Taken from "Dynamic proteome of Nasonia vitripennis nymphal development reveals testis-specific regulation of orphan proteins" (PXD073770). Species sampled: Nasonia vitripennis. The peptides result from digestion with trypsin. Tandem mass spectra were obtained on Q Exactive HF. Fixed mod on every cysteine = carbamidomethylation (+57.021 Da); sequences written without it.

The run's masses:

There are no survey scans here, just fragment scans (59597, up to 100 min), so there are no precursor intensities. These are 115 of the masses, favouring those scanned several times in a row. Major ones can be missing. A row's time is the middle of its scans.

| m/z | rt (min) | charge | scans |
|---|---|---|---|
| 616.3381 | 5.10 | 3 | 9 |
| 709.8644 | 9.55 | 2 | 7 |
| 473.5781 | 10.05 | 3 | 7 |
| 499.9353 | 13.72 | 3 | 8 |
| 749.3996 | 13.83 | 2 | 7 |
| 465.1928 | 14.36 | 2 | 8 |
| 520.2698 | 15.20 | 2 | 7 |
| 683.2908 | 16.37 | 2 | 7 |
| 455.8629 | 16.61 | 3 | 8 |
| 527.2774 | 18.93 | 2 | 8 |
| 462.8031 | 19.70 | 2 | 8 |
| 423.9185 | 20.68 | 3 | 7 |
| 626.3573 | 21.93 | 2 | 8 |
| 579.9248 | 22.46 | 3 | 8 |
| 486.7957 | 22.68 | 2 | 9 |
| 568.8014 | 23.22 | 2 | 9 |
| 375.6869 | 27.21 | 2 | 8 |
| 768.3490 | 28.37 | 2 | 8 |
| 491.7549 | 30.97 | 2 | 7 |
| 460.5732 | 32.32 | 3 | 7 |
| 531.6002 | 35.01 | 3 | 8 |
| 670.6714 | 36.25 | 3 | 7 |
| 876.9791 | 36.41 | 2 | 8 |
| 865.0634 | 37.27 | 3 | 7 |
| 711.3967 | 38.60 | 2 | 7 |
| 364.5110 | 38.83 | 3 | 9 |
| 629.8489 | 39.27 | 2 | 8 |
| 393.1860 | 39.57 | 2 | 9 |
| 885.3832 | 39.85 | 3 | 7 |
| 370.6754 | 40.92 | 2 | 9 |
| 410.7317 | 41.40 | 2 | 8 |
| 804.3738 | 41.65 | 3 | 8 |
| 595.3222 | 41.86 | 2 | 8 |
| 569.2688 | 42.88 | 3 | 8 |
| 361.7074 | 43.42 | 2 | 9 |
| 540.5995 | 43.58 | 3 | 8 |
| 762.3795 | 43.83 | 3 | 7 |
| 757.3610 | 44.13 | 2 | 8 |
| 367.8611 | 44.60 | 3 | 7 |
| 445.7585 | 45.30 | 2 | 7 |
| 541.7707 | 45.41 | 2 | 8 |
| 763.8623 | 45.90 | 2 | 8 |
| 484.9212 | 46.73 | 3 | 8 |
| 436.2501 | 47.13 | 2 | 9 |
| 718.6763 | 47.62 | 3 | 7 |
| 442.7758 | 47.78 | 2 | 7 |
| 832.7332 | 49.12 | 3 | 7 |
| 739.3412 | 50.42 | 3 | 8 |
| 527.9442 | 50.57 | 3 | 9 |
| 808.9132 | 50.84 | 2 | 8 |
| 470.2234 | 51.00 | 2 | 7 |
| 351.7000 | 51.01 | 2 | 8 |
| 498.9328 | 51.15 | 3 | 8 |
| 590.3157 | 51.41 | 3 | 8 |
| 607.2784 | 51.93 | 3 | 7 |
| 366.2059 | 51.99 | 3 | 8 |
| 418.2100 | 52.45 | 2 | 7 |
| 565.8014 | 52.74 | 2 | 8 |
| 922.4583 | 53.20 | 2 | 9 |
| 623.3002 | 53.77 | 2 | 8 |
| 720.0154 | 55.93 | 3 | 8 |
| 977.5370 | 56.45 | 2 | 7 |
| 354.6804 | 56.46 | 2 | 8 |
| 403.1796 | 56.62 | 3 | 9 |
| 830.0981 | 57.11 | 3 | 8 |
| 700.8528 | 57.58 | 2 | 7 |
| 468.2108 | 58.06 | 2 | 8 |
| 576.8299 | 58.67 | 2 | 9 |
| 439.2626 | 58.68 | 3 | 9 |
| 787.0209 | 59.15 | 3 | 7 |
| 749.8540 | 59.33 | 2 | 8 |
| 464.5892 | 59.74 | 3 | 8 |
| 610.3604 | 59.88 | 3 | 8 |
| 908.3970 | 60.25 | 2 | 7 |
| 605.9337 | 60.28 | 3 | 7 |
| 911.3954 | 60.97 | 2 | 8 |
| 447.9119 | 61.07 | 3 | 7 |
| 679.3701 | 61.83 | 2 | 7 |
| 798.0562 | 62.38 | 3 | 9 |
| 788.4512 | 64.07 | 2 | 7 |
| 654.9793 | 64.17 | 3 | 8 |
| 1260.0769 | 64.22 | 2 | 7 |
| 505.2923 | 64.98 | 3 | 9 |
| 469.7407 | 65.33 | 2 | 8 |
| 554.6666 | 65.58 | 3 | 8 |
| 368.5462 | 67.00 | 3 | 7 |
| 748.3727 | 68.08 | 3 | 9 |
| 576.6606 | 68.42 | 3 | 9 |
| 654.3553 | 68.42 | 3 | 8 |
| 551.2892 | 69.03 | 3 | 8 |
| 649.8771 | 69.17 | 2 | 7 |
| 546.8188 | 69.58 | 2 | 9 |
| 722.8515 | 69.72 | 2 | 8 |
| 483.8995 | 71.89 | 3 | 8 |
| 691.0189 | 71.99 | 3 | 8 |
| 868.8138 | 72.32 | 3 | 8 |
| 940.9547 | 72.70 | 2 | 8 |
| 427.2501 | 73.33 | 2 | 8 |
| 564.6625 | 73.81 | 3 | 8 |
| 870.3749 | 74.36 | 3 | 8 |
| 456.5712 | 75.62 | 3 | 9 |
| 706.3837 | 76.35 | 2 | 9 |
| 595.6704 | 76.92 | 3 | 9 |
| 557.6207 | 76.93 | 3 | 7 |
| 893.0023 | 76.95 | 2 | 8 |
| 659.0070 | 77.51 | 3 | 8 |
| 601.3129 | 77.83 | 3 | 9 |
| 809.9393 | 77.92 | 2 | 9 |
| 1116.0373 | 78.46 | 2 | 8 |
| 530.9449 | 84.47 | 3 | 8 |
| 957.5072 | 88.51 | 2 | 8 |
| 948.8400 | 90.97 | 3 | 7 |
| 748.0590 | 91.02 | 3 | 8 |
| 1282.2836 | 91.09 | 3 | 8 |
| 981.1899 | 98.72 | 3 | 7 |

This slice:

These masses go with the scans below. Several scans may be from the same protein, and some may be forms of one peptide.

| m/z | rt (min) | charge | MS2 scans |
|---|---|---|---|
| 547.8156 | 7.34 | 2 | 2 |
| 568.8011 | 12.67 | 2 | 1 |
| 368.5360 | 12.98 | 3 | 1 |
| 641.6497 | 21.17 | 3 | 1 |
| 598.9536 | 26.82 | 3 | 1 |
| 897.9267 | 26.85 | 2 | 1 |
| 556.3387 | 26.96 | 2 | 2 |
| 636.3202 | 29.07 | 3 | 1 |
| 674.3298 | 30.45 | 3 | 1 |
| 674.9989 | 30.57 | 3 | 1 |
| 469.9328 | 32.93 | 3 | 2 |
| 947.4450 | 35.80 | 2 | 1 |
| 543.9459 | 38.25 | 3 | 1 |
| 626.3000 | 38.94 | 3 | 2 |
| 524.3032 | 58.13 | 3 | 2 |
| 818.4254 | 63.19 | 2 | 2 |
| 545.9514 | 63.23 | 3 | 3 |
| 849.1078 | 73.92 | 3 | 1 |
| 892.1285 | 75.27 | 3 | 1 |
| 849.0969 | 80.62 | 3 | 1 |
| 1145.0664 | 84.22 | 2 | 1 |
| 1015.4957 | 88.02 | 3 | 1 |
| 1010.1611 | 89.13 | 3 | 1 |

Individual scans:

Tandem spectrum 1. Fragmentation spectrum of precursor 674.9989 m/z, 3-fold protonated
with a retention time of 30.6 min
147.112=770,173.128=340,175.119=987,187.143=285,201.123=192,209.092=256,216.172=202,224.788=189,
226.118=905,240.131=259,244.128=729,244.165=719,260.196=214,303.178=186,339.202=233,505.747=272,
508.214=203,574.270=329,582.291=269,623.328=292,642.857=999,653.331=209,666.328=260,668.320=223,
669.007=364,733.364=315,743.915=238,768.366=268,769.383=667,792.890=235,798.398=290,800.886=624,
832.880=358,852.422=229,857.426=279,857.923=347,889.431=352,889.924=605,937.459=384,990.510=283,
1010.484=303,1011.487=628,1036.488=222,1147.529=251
Assignment: DKLEM(+15.99)QLHSAQEYERK with an M+2 precursor
Conf.: good
Source protein: Myosin heavy chain, non-muscle (A0A7M7PWB7)
Assignments: y1 (147.112), b2-H2O (226.118), b2 (244.128), b3-H2O (339.202), y8++ (505.747), y9++ (574.270), parent-H2O+++ (668.320), y12++ (768.366), y13-CH4SO++ (800.886), y13++ (832.880), y6 (852.422), y14-CH4SO++ (857.426), y14-CH4SO++ isotope (857.923), y14++ (889.431), y8 (1010.484), b8 (1011.487), y9 (1147.529)

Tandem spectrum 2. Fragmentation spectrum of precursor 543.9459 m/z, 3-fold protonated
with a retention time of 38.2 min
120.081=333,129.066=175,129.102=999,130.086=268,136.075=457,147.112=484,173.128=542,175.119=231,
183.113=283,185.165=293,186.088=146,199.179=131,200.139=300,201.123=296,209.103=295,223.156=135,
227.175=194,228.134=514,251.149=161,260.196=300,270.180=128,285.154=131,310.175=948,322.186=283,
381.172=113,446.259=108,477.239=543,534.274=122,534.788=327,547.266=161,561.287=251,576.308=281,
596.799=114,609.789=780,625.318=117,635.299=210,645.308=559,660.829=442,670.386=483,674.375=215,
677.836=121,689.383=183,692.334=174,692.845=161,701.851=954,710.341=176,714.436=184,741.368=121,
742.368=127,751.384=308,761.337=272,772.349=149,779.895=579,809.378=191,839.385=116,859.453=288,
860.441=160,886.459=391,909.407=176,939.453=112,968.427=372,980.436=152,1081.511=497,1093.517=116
Assignment: AGVLAHLEEERDYK
Conf.: firm
Source protein: Myosin heavy chain, non-muscle (A0A7M7PWB7)
Assignments: b2 (129.066), y1-H2O (129.102), y1-NH3 (130.086), Imm-Y (136.075), y1 (147.112), a3 (200.139), internal AH (209.103), internal HL-CO (223.156), b3 (228.134), internal HL (251.149), internal GVL (270.180), y2 (310.175), internal LAH (322.186), y9++ (609.789), y10++ (645.308), b12++ (660.829), y5-H2O (692.334), y11-H2O++ (692.845), y11++ (701.851), y5 (710.341), b13++ (742.368), y12++ (751.384), y13++ (779.895), y6 (839.385), y7 (968.427), y8 (1081.511)
Apparently also in the isolation window: QVGQIDADLK, charge 2, m/z 543.79; its peaks: y2 (260.196), b3 (285.154), y4 (446.259), y5 (561.287), y6 (674.375), y8 (859.453)

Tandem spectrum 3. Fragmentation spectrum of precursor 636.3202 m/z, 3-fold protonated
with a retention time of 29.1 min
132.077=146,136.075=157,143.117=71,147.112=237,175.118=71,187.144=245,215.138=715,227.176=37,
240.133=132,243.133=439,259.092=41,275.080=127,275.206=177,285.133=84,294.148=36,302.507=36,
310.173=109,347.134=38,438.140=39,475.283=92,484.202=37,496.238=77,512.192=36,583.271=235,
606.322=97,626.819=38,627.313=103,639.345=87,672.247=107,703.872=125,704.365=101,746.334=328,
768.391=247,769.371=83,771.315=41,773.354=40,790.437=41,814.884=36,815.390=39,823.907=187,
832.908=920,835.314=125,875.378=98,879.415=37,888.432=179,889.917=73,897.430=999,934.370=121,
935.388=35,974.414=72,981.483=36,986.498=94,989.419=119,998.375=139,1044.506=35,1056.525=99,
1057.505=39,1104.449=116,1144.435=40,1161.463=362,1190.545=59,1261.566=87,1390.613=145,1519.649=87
Assignment: IEEEEERTTALMAEKK
Conf.: firm
Source protein: Myosin heavy chain, non-muscle (A0A7M7PWB7)
Assignments: y1 (147.112), a2 (215.138), b2 (243.133), internal EE (259.092), y2 (275.206), y4 (475.283), y5 (606.322), y11++ (639.345), y12++ (703.872), y13++ (768.391), y14-H2O++ (823.907), y14++ (832.908), y15-H2O++ (888.432), y15++ (897.430)

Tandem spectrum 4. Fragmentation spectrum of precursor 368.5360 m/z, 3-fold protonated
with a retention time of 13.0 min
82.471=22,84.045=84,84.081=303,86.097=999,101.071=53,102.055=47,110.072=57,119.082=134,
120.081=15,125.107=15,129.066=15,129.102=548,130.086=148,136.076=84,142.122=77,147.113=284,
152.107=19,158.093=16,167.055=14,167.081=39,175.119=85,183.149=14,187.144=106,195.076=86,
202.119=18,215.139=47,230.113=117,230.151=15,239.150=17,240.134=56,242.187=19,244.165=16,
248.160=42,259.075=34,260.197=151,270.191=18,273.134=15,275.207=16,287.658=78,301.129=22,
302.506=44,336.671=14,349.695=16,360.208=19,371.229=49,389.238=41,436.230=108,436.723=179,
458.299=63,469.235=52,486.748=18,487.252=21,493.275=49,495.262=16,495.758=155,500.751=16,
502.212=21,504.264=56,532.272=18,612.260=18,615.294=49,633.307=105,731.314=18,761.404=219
Assignment: LTQKEDELK
Conf.: firm
Source protein: Myosin heavy chain, non-muscle (A0A7M7PWB7)
Assignments: Imm-E-H2O (84.045), Imm-K-NH3 (84.081), Imm-L/I (86.097), Imm-Q (101.071), Imm-E (102.055), y1-H2O (129.102), y1-NH3 (130.086), y1 (147.113), a2 (187.144), internal TQ-CO (202.119), b2 (215.139), internal TQ (230.113), y2-H2O (242.187), y2 (260.197), y3-H2O (371.229), y3 (389.238), y7-H2O++ (436.230), y7-NH3++ (436.723), y8-H2O++ (486.748), internal TQKE (487.252), y8++ (495.758), internal KEDE (502.212), y4 (504.264), y5-H2O (615.294), y5 (633.307), y6 (761.404)

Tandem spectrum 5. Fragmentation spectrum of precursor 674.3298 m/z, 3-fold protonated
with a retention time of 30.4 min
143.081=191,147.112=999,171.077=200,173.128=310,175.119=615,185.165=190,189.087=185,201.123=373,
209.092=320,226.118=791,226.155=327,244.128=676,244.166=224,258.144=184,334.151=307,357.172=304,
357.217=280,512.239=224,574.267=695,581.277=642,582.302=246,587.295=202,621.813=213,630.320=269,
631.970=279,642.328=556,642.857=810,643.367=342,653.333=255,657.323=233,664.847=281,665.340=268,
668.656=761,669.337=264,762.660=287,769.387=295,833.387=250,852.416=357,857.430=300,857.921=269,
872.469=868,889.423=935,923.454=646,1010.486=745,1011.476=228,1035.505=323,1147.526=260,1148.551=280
Assignment: DKLEM(+15.99)QLHSAQEYERK
Conf.: good
Source protein: Myosin heavy chain, non-muscle (A0A7M7PWB7)
Assignments: y1 (147.112), b2-H2O (226.118), b2 (244.128), y10-H2O++ (621.813), parent-NH3+++ (668.656), y6 (852.416), y14-CH4SO++ (857.430), y14++ (889.423), y7 (923.454), y8 (1010.486)

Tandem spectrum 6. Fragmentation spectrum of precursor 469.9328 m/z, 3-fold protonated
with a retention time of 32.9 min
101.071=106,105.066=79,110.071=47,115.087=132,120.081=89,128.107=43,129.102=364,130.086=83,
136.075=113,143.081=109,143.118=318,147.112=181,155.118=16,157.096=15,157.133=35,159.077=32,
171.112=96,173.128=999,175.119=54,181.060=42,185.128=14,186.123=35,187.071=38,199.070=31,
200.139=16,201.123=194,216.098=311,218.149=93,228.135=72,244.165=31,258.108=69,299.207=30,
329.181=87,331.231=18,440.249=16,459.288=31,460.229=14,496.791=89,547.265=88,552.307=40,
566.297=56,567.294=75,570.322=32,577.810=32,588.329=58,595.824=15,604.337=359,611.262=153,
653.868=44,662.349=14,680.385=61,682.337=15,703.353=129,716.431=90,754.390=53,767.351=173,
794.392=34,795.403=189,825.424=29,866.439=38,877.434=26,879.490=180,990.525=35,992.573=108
Assignment: TVSQLYKEQLAK
Conf.: firm
Source protein: Myosin heavy chain, non-muscle (A0A7M7PWB7)
Assignments: Imm-Q (101.071), y1-H2O (129.102), y1-NH3 (130.086), Imm-Y (136.075), y1 (147.112), internal LA-CO (157.133), a2 (173.128), internal LA (185.128), y2-H2O (200.139), b2 (201.123), internal SQ (216.098), y2 (218.149), internal EQ (258.108), internal SQL (329.181), y3 (331.231), y7++ (440.249), y4 (459.288), y8++ (496.791), y9-NH3++ (552.307), y5-H2O (570.322), y5 (588.329), b10++ (595.824), y10++ (604.337), y11++ (653.868), y6 (716.431), y7 (879.490), y8 (992.573)

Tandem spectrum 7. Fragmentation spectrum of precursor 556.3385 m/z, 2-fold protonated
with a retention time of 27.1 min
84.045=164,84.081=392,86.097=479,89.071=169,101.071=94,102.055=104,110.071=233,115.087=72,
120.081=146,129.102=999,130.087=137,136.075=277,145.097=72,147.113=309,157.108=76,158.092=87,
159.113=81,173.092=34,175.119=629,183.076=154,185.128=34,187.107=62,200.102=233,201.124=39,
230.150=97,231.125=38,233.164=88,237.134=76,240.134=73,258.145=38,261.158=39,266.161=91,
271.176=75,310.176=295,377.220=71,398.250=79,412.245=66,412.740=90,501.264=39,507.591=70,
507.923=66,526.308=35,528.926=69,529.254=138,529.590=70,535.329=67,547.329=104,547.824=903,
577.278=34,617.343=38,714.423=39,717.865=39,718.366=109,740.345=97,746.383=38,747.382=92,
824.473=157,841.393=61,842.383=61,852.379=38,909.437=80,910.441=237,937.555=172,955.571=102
Assignment: RLQQLNAIR
Conf.: firm
Source protein: Myosin heavy chain, non-muscle (A0A7M7PWB7)
Assignments: Imm-Q-NH3 (84.045), Imm-L/I (86.097), Imm-Q (101.071), y1-H2O (157.108), y1-NH3 (158.092), y1 (175.119), y2-NH3 (271.176), b6++ (377.220), b3 (398.250), b7++ (412.740), b4 (526.308), parent-H2O++ (547.329), parent-NH3++ (547.824), y6 (714.423), b7 (824.473), b8 (937.555), y8 (955.571)

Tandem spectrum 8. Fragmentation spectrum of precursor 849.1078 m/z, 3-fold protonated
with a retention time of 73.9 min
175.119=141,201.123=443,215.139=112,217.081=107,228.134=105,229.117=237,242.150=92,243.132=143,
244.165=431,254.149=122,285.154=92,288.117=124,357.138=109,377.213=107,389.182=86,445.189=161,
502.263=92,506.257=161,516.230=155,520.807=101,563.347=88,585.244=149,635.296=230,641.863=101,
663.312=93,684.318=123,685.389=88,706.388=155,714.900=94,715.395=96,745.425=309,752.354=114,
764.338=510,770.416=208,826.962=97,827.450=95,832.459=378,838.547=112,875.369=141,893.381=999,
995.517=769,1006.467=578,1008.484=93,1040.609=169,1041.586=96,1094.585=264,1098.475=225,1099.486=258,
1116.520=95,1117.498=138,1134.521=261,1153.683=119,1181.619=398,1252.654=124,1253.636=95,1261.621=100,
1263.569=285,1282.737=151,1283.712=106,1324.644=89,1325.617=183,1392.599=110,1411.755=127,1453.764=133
Assignment: KKLQLNISDLEEQLEEEETTR
Conf.: firm
Source protein: Myosin heavy chain, non-muscle (A0A7M7PWB7)
Assignments: y1 (175.119), internal IS (201.123), internal LE-CO (215.139), internal LN (228.134), internal LQ (242.150), internal LE (243.132), y3 (377.213), y4 (506.257), b9++ (520.807), y5 (635.296), b11++ (641.863), b12++ (706.388), y6 (764.338), b13++ (770.416), b14++ (826.962), b7 (838.547), y7-H2O (875.369), y7 (893.381), y8 (1006.467), b9 (1040.609), y9-H2O (1116.520), y9-NH3 (1117.498), y9 (1134.521), b10 (1153.683), y10 (1263.569), b11 (1282.737), y11 (1392.599), b12 (1411.755)
Apparently also in the isolation window: DITDASVYSPYQLPK, charge 2, m/z 848.93; its peaks: b2 (229.117), y2 (244.165), b4 (445.189), b5 (516.230), y6 (745.425), y7 (832.459), y8 (995.517), y9 (1094.585), y10 (1181.619), y11 (1252.654)

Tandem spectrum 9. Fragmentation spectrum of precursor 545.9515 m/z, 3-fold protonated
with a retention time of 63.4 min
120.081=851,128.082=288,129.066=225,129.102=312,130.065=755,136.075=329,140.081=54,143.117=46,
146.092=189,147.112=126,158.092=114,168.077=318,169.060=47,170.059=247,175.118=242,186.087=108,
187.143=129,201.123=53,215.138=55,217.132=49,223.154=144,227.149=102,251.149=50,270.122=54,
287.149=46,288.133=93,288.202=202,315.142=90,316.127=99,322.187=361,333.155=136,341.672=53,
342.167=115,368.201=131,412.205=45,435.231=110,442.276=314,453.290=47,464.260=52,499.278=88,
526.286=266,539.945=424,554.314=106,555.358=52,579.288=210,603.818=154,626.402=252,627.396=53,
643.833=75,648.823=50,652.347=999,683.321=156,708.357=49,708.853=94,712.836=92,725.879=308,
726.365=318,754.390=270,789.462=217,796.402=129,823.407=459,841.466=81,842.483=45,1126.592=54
Assignment: QGFPNRIPFQEFR
Conf.: firm
Source protein: Myosin heavy chain, non-muscle (A0A7M7PWB7)
Assignments: Imm-F (120.081), a2 (158.092), b2-H2O (168.077), b2-NH3 (169.060), y1 (175.118), b2 (186.087), b3-H2O (315.142), b3-NH3 (316.127), y2 (322.187), b3 (333.155), b6-H2O++ (341.672), b6-NH3++ (342.167), internal PNR (368.201), y6++ (412.205), y10+++ (435.231), parent-H2O+++ (539.945), y4 (579.288), y9++ (603.818), y10-NH3++ (643.833), b11-H2O++ (648.823), y10++ (652.347), b6-NH3 (683.321), y11++ (725.879), y12++ (754.390), b7-NH3 (796.402), y6 (823.407)

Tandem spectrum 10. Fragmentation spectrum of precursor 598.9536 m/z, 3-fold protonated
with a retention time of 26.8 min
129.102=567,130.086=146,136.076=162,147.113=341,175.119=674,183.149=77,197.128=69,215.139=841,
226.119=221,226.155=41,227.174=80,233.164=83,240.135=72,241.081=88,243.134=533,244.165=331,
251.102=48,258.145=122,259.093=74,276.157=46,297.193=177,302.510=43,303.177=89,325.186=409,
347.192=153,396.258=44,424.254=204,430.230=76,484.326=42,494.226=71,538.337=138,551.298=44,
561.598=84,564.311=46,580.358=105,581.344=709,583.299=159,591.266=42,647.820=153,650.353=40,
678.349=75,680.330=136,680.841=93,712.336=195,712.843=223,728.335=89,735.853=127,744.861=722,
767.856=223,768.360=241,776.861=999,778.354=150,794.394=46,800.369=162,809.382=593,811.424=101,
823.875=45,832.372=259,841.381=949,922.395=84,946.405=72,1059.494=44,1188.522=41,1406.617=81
Against scan 3, this peptide measures about 112.10 Da lighter. The peaks in common include scan 3's b2 and y1. Moved by the same mass, divided by the ion's charge: scan 3's y5 to 494.226 (y4 here), y11++ to 583.299 (y10++ here), y12++ to 647.820 (y11++ here), y13++ to 712.336 (y12++ here), y14++ to 776.861 (y13++ here).
Assignment: IEEEEERTTALM(+15.99)AEK
Conf.: firm
Source protein: Myosin heavy chain, non-muscle (A0A7M7PWB7)
Assignments: y1-H2O (129.102), y1-NH3 (130.086), y1 (147.113), a2 (215.139), internal EE-H2O (241.081), b2 (243.134), y2-H2O (258.145), internal EE (259.093), y2 (276.157), y3 (347.192), y4-CH4SO (430.230), y4 (494.226), y10-CH4SO++ (551.298), y10++ (583.299), y11++ (647.820), y6 (678.349), y12++ (712.336), y12++ isotope (712.843), y13-CH4SO++ (744.861), y13-H2O++ (767.856), y13-H2O++ isotope (768.360), y13++ (776.861), y14-CH4SO++ (809.382), y14-H2O++ (832.372), y14++ (841.381)

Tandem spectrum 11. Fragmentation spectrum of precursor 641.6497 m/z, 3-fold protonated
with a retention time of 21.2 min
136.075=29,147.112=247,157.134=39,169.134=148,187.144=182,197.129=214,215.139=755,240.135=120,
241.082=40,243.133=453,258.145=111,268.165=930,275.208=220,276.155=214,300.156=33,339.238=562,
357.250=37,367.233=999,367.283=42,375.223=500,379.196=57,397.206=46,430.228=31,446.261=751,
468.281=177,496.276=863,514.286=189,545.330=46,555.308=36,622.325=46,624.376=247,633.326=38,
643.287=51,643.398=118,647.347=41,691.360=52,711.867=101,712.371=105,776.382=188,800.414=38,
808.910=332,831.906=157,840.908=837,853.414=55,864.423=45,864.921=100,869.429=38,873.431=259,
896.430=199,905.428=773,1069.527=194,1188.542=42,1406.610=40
Relative to scan 3, the neutral mass is about 15.99 Da heavier. The peaks in common include scan 3's b2, y1 and y2. Shifted by that mass, divided by the ion's charge: scan 3's y5 to 622.325, y11++ to 647.347, y12++ to 711.867, y13++ to 776.382, y14++ to 840.908.
Assignment: IEEEEERTTALM(+15.99)AEKK
Conf.: firm
Source protein: Myosin heavy chain, non-muscle (A0A7M7PWB7)
Assignments: y1 (147.112), a2 (215.139), b2 (243.133), y2 (275.208), y5 (622.325), y11++ (647.347), y12++ (711.867), y12++ isotope (712.371), y13++ (776.382), y14-CH4SO++ (808.910), y14-H2O++ (831.906), y14++ (840.908), y15-CH4SO++ (873.431), y15-H2O++ (896.430), y15++ (905.428), b10 (1188.542)

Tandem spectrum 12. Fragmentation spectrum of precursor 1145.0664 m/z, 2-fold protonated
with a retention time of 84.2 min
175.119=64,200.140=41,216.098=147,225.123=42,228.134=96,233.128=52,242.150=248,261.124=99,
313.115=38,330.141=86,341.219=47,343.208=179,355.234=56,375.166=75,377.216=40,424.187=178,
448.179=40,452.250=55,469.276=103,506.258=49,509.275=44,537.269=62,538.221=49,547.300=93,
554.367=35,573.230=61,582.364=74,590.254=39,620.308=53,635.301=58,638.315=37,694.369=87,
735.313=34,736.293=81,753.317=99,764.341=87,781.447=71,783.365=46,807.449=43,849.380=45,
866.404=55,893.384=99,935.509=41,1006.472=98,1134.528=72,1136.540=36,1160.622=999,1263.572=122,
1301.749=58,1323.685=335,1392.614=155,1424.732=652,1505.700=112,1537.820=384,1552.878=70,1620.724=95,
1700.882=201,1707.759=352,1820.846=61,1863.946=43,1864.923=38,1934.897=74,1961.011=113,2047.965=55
Compared with scan 8, the neutral mass is about 256.18 Da lighter. The peaks in common include that scan's y4, y5, y6, y7, y8, y9, y10 and y11. Shifted by that mass: that scan's b7 to 582.364 (b5 here).
Assignment: LQLNISDLEEQLEEEETTR
Conf.: good
Source protein: Myosin heavy chain, non-muscle (A0A7M7PWB7)
Assignments: y1 (175.119), b2-NH3 (225.123), b2 (242.150), internal LNI (341.219), b3 (355.234), y3 (377.216), b4-NH3 (452.250), b4 (469.276), y4 (506.258), a5 (554.367), b5 (582.364), y5 (635.301), y6 (764.341), y7 (893.384), y8 (1006.472), y9 (1134.528), parent-NH3++ (1136.540), y10 (1263.572), y11 (1392.614), y12 (1505.700), y13 (1620.724), y14 (1707.759), y15 (1820.846), y16 (1934.897), y17 (2047.965)
Apparently also in the isolation window: SQNPYYITYPQQLFGFPAR, charge 2, m/z 1145.57; its peaks: b2 (216.098), b3 (330.141), y3 (343.208), y5 (547.300), b5 (590.254), y6 (694.369), b6 (753.317), y7 (807.449), b7 (866.404), y8 (935.509), y10 (1160.622), y11 (1323.685), y12 (1424.732), y13 (1537.820), y14 (1700.882), y15 (1863.946)

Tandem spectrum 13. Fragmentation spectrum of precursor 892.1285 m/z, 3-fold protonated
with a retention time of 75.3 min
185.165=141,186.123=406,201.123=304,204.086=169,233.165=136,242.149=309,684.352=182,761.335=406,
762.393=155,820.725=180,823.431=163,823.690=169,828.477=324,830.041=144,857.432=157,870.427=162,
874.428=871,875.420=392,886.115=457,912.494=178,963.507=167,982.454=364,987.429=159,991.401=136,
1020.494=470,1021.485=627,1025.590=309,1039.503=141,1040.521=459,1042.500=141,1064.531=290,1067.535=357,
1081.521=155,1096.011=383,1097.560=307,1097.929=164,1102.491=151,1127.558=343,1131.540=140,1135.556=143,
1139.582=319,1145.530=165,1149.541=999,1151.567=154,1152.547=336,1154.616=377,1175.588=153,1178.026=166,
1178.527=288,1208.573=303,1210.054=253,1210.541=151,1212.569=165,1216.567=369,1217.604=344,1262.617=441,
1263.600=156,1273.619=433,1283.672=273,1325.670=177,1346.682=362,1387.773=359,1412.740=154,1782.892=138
Assignment: KLQLNISDLEEQLEEEETTRQK with an M+1 precursor
Conf.: good
Source protein: Myosin heavy chain, non-muscle (A0A7M7PWB7)
Assignments: b4-H2O++ (233.165), y6 (762.393), y7-NH3 (874.428), parent-NH3+++ (886.115), b8 (912.494), y16++ (982.454), y8 (1020.494), b9 (1025.590), y18++ (1096.011), y9-H2O (1131.540), y9 (1149.541), y19++ (1152.547), b10 (1154.616), y20++ (1216.567), y10 (1262.617), b11 (1283.672), b15 (1782.892)

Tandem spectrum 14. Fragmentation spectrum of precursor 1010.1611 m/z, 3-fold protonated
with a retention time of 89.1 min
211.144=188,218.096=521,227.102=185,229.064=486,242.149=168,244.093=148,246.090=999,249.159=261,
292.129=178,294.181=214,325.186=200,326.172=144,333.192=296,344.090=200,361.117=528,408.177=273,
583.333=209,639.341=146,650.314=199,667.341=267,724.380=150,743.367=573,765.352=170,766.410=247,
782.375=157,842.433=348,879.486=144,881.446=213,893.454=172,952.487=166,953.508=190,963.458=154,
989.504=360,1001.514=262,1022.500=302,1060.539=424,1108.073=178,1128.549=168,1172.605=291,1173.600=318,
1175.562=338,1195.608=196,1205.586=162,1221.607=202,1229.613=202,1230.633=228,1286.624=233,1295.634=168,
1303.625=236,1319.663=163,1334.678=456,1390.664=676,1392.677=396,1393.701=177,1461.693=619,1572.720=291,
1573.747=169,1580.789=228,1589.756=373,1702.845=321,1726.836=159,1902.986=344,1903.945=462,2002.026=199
Assignment: NMDPLNENVVSLLQASQDAFVCHIWK
Conf.: firm
Source protein: Myosin heavy chain, non-muscle (A0A7M7PWB7)
Assignments: internal PL (211.144), a2 (218.096), b2-NH3 (229.064), internal LQ (242.149), internal NE (244.093), b2 (246.090), internal PLN (325.186), internal DPL (326.172), y2 (333.192), b3-NH3 (344.090), b3 (361.117), y4 (583.333), internal PLNENV (667.341), y5 (743.367), y6 (842.433), y7 (989.504), y17++ (1001.514), y8 (1060.539), y19++ (1108.073), y20++ (1172.605), y9 (1175.562), y21++ (1229.613), y10 (1303.625), y23++ (1334.678), y11 (1390.664), y12 (1461.693), y13-NH3 (1572.720), y13 (1589.756), y14 (1702.845), y17 (2002.026)

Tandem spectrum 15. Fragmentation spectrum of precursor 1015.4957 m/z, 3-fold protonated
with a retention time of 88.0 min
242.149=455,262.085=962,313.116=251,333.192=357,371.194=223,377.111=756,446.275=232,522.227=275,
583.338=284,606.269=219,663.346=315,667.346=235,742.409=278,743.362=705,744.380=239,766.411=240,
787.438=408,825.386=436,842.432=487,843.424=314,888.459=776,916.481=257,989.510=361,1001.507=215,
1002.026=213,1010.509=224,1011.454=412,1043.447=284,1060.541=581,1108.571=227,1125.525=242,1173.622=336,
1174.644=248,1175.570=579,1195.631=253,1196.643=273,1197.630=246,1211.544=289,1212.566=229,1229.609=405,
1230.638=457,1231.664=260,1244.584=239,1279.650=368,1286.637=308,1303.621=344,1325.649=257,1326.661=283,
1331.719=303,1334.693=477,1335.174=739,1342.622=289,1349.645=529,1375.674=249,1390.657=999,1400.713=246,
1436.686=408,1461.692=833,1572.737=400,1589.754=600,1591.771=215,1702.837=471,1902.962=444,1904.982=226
Compared with scan 14, the neutral mass is about 16.00 Da heavier. Shared peaks include scan 14's y10, y11, y12, y13, y14, y17++, y21++ and y23++. Moved by the same mass: scan 14's b3 to 377.111.
Assignment: NM(+15.99)DPLNENVVSLLQASQDAFVCHIWK
Conf.: firm
Source protein: Myosin heavy chain, non-muscle (A0A7M7PWB7)
Assignments: internal LQ (242.149), b2 (262.085), b3-CH4SO (313.116), y2 (333.192), b3 (377.111), y3 (446.275), y4 (583.338), y5 (743.362), y6 (842.432), y7 (989.510), y17++ (1001.507), b9 (1043.447), y8 (1060.541), y9 (1175.570), b11-H2O (1211.544), y21++ (1229.609), y10 (1303.621), y23++ (1334.693), b12 (1342.622), y11 (1390.657), y12 (1461.692), y13-NH3 (1572.737), y13 (1589.754), y14 (1702.837), y16 (1902.962)

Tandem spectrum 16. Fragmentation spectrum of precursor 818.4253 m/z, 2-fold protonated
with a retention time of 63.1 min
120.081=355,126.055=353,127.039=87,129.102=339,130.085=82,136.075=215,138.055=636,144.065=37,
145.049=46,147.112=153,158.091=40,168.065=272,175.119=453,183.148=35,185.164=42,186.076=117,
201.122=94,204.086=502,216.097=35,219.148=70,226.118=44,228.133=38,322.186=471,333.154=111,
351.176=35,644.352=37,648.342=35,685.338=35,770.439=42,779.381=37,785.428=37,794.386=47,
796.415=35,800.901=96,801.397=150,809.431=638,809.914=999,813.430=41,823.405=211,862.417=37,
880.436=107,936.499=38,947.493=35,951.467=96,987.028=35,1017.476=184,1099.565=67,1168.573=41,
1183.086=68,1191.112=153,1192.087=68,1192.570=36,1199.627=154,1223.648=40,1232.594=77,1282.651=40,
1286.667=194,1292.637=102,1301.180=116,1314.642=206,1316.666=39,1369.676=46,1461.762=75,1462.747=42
Same neutral mass as scan 9, in a different charge state and at about the same time. Recurring here: scan 9's b3, y1, y2 and y6.
Assignment: QGFPNRIPFQEFR
Conf.: good
Source protein: Myosin heavy chain, non-muscle (A0A7M7PWB7)
Assignments: Imm-F (120.081), a2 (158.091), y1 (175.119), y2 (322.186), b3 (333.154), b7-NH3 (796.415), parent-NH3++ (809.914), b7 (813.430), y6 (823.405), y7 (936.499), b10-NH3 (1168.573), y10-NH3 (1286.667), b11 (1314.642)

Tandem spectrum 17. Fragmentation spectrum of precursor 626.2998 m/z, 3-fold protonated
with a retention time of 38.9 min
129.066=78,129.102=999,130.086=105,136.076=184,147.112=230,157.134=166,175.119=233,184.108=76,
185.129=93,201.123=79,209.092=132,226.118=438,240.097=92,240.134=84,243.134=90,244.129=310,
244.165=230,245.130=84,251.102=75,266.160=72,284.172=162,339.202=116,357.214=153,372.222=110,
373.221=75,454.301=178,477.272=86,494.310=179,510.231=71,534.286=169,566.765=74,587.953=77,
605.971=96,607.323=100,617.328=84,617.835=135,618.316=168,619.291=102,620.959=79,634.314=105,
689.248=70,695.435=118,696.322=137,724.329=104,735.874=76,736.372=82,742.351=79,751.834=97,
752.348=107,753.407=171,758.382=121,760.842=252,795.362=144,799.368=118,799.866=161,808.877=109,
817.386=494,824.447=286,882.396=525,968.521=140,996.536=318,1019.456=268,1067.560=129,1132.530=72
Assignment: DKLEMQLHSAQEYER
Conf.: firm
Source protein: Myosin heavy chain, non-muscle (A0A7M7PWB7)
Assignments: Imm-Y (136.076), y1 (175.119), b2-H2O (226.118), b2 (244.129), b3-H2O (339.202), b3 (357.214), y8++ (510.231), y11++ (696.322), y5 (724.329), y12-H2O++ (751.834), y12++ (760.842), y6 (795.362), y13-NH3++ (808.877), y13++ (817.386), y7 (882.396), y8 (1019.456), y9 (1132.530)

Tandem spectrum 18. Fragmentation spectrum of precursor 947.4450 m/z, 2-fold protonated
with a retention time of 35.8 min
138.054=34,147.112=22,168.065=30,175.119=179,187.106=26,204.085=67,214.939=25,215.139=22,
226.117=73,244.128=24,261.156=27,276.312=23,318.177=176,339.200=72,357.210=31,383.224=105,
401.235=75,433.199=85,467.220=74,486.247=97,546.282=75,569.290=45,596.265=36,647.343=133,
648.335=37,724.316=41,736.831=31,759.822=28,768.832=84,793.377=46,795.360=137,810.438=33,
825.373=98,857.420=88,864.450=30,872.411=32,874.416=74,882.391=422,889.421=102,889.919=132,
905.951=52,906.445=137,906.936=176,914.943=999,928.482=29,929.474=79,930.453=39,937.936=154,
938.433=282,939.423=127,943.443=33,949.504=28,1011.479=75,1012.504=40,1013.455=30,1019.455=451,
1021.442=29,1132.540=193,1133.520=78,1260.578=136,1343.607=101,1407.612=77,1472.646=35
Assignment: DKLEM(+15.99)QLHSAQEYER with an M+1 precursor
Conf.: firm
Source protein: Myosin heavy chain, non-muscle (A0A7M7PWB7)
Assignments: y1 (175.119), b2-H2O (226.117), b2 (244.128), b3-H2O (339.200), b3 (357.210), y3 (467.220), b4 (486.247), b5-CH4SO (569.290), y4 (596.265), y5 (724.316), y12-CH4SO++ (736.831), y12-H2O++ (759.822), y12++ (768.832), y13-CH4SO++ (793.377), y6 (795.360), y13++ (825.373), b7-NH3 (857.420), b7 (874.416), y7 (882.391), y14++ (889.421), y14++ isotope (889.919), parent-H2O++ (937.936), parent-NH3++ (938.433), b8 (1011.479), y8 (1019.455), y9 (1132.540), y10 (1260.578), y11 (1407.612)

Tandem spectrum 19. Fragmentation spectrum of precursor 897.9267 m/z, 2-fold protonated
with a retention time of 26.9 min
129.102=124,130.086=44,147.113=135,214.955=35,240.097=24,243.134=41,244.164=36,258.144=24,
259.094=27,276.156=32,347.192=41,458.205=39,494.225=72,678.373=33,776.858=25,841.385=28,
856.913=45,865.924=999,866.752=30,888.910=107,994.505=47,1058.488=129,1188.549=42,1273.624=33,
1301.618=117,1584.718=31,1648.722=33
Same neutral mass as scan 10, at another charge and at about the same time. Recurring here: that scan's b2, y1, y2, y3, y4, y13++ and y14++.
Assignment: IEEEEERTTALM(+15.99)AEK
Conf.: firm
Source protein: Myosin heavy chain, non-muscle (A0A7M7PWB7)
Assignments: y1-H2O (129.102), y1-NH3 (130.086), y1 (147.113), b2 (243.134), y2-H2O (258.144), y2 (276.156), y3 (347.192), b7++ (458.205), y4 (494.225), y13++ (776.858), y14++ (841.385), parent-CH4SO++ (865.924), parent-H2O++ (888.910), b10 (1188.549), a11 (1273.624), b11 (1301.618), b14 (1648.722)

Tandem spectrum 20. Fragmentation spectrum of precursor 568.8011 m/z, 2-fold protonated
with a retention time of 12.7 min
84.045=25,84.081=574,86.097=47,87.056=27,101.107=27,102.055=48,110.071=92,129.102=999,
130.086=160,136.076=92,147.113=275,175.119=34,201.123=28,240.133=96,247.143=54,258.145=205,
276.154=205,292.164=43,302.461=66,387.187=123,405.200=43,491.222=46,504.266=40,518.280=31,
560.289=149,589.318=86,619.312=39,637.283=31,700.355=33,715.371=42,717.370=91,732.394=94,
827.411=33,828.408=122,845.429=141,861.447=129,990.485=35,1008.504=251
Assignment: KYQQAIEEK
Conf.: firm
Source protein: Myosin heavy chain, non-muscle (A0A7M7PWB7)
Assignments: Imm-E-H2O (84.045), Imm-K-NH3 (84.081), Imm-L/I (86.097), a1 (101.107), Imm-E (102.055), y1-H2O (129.102), y1-NH3 (130.086), Imm-Y (136.076), y1 (147.113), y2-H2O (258.145), y2 (276.154), b2 (292.164), y3-H2O (387.187), y3 (405.200), internal YQQA (491.222), y4 (518.280), parent-NH3++ (560.289), y5 (589.318), b5 (619.312), y6-NH3 (700.355), b6-NH3 (715.371), y6 (717.370), b6 (732.394), y7-H2O (827.411), y7-NH3 (828.408), y7 (845.429), b7 (861.447), b8 (990.485), y8 (1008.504)

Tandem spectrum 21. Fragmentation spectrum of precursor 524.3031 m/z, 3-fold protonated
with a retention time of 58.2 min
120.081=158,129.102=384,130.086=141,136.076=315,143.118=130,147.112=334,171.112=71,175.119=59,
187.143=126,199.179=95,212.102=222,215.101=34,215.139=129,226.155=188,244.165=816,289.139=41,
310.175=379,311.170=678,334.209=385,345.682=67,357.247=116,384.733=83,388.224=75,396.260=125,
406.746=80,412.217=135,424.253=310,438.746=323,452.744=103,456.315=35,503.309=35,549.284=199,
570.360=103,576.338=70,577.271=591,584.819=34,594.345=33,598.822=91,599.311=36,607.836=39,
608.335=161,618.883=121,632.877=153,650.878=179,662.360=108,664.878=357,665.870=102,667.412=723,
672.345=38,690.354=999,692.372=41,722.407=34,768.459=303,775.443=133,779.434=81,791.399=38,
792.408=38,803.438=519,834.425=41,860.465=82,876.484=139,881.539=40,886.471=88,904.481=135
Assignment: QRYELLTPNVIPK
Conf.: firm
Source protein: Myosin heavy chain, non-muscle (A0A7M7PWB7)
Assignments: y1-H2O (129.102), y1-NH3 (130.086), Imm-Y (136.076), y1 (147.112), internal LT-CO (187.143), internal PN (212.102), internal LT (215.139), y2-H2O (226.155), y2 (244.165), b4++ (289.139), internal PNV (311.170), y6++ (334.209), b5++ (345.682), y3 (357.247), y7++ (384.733), internal TPNV (412.217), internal PNVI (424.253), b7++ (452.744), y4 (456.315), b9-H2O++ (549.284), y5 (570.360), b4 (577.271), b10-H2O++ (598.822), b10-NH3++ (599.311), a5 (662.360), y6 (667.412), b5-H2O (672.345), b5 (690.354), y7 (768.459), a6 (775.443), b6 (803.438), y8 (881.539), b7-H2O (886.471), b7 (904.481)

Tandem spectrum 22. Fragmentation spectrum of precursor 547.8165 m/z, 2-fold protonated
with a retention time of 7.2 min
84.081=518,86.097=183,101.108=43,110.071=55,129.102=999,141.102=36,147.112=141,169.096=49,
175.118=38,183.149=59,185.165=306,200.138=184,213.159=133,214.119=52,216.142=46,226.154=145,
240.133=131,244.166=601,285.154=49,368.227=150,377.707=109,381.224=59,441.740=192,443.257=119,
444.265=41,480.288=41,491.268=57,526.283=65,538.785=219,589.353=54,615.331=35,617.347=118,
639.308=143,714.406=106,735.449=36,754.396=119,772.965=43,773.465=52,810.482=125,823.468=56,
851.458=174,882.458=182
Assignment: LVGAHHVHPK
Conf.: firm
Source protein: Myosin heavy chain, non-muscle (A0A7M7PWB7)
Assignments: Imm-K-NH3 (84.081), Imm-L/I (86.097), Imm-K (101.108), Imm-H (110.071), y1-H2O (129.102), y1 (147.112), a2 (185.165), b2 (213.159), y2-H2O (226.154), y2 (244.166), y6++ (377.707), y3 (381.224), y8++ (441.740), y4 (480.288), y9++ (491.268), b6 (615.331), y5 (617.347), b7 (714.406), y6 (754.396), a8 (823.468), b8 (851.458), y8 (882.458)

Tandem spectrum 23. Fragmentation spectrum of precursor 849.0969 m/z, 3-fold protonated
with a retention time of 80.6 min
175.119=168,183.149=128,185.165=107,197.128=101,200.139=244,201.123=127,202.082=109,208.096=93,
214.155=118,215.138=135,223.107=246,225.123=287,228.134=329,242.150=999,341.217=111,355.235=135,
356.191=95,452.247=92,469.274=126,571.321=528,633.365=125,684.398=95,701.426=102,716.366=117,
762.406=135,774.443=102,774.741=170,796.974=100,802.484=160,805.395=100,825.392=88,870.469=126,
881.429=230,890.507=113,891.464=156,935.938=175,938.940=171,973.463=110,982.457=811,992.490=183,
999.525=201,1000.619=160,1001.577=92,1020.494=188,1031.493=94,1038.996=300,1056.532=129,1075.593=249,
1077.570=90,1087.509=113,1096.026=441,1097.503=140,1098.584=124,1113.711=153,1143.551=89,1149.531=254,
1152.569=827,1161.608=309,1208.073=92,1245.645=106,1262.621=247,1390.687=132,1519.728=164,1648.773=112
Compared with scan 12, the neutral mass is about 256.15 Da heavier. Shared peaks include scan 12's b2, b3 and b4. Moved by the same mass: scan 12's y3 to 633.365 (y5 here), y4 to 762.406 (y6 here), y5 to 891.464 (y7 here), y6 to 1020.494 (y8 here), y7 to 1149.531 (y9 here).
Assignment: LQLNISDLEEQLEEEETTRQK
Conf.: firm
Source protein: Myosin heavy chain, non-muscle (A0A7M7PWB7)
Assignments: internal LN-CO (200.139), internal IS (201.123), a2 (214.155), b2-NH3 (225.123), internal LN (228.134), b2 (242.150), internal LNI (341.217), b3 (355.235), internal QLN (356.191), b4-NH3 (452.247), b4 (469.274), y5 (633.365), y6 (762.406), y14++ (881.429), y7 (891.464), y15++ (938.940), y16-H2O++ (973.463), y16++ (982.457), y8 (1020.494), y17++ (1038.996), y18-NH3++ (1087.509), y18++ (1096.026), y19-H2O++ (1143.551), y9 (1149.531), y19++ (1152.569), y20-NH3++ (1208.073), y10 (1262.621), y11 (1390.687), y12 (1519.728), y13 (1648.773)

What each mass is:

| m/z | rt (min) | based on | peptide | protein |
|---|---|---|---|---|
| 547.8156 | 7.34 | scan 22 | LVGAHHVHPK | Myosin heavy chain, non-muscle (A0A7M7PWB7) |
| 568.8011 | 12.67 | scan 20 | KYQQAIEEK | Myosin heavy chain, non-muscle (A0A7M7PWB7) |
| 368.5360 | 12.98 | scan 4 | LTQKEDELK | Myosin heavy chain, non-muscle (A0A7M7PWB7) |
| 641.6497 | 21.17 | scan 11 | IEEEEERTTALM(+15.99)AEKK | Myosin heavy chain, non-muscle (A0A7M7PWB7) |
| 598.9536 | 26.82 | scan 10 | IEEEEERTTALM(+15.99)AEK | Myosin heavy chain, non-muscle (A0A7M7PWB7) |
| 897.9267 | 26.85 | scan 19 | IEEEEERTTALM(+15.99)AEK | Myosin heavy chain, non-muscle (A0A7M7PWB7) |
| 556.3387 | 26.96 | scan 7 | RLQQLNAIR | Myosin heavy chain, non-muscle (A0A7M7PWB7) |
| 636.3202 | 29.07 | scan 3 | IEEEEERTTALMAEKK | Myosin heavy chain, non-muscle (A0A7M7PWB7) |
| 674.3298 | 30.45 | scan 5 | DKLEM(+15.99)QLHSAQEYERK | Myosin heavy chain, non-muscle (A0A7M7PWB7) |
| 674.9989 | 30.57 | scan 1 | DKLEM(+15.99)QLHSAQEYERK with an M+2 precursor | Myosin heavy chain, non-muscle (A0A7M7PWB7) |
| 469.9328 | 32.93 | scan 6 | TVSQLYKEQLAK | Myosin heavy chain, non-muscle (A0A7M7PWB7) |
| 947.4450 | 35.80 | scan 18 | DKLEM(+15.99)QLHSAQEYER with an M+1 precursor | Myosin heavy chain, non-muscle (A0A7M7PWB7) |
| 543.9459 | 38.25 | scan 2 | AGVLAHLEEERDYK | Myosin heavy chain, non-muscle (A0A7M7PWB7) |
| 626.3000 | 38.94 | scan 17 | DKLEMQLHSAQEYER | Myosin heavy chain, non-muscle (A0A7M7PWB7) |
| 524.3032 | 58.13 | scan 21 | QRYELLTPNVIPK | Myosin heavy chain, non-muscle (A0A7M7PWB7) |
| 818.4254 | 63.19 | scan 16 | QGFPNRIPFQEFR | Myosin heavy chain, non-muscle (A0A7M7PWB7) |
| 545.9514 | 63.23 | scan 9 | QGFPNRIPFQEFR | Myosin heavy chain, non-muscle (A0A7M7PWB7) |
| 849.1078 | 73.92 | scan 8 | KKLQLNISDLEEQLEEEETTR | Myosin heavy chain, non-muscle (A0A7M7PWB7) |
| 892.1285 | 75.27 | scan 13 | KLQLNISDLEEQLEEEETTRQK with an M+1 precursor | Myosin heavy chain, non-muscle (A0A7M7PWB7) |
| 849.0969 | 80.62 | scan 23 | LQLNISDLEEQLEEEETTRQK | Myosin heavy chain, non-muscle (A0A7M7PWB7) |
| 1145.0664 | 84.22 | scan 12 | LQLNISDLEEQLEEEETTR | Myosin heavy chain, non-muscle (A0A7M7PWB7) |
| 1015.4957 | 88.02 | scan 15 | NM(+15.99)DPLNENVVSLLQASQDAFVCHIWK | Myosin heavy chain, non-muscle (A0A7M7PWB7) |
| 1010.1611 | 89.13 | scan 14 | NMDPLNENVVSLLQASQDAFVCHIWK | Myosin heavy chain, non-muscle (A0A7M7PWB7) |

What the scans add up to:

- Scans 1, 2, 3, 4, 5, 6, 7, 8, 9, 10, 11, 12, 13, 14, 15, 16, 17, 18, 19, 20, 21, 22 and 23: 17 peptides of Myosin heavy chain, non-muscle (A0A7M7PWB7). These scans cover residues 569-578, 610-635, 663-674, 724-749, 783-796, 820-828, 865-873, 877-900 and 942-979 of its 2009 residues.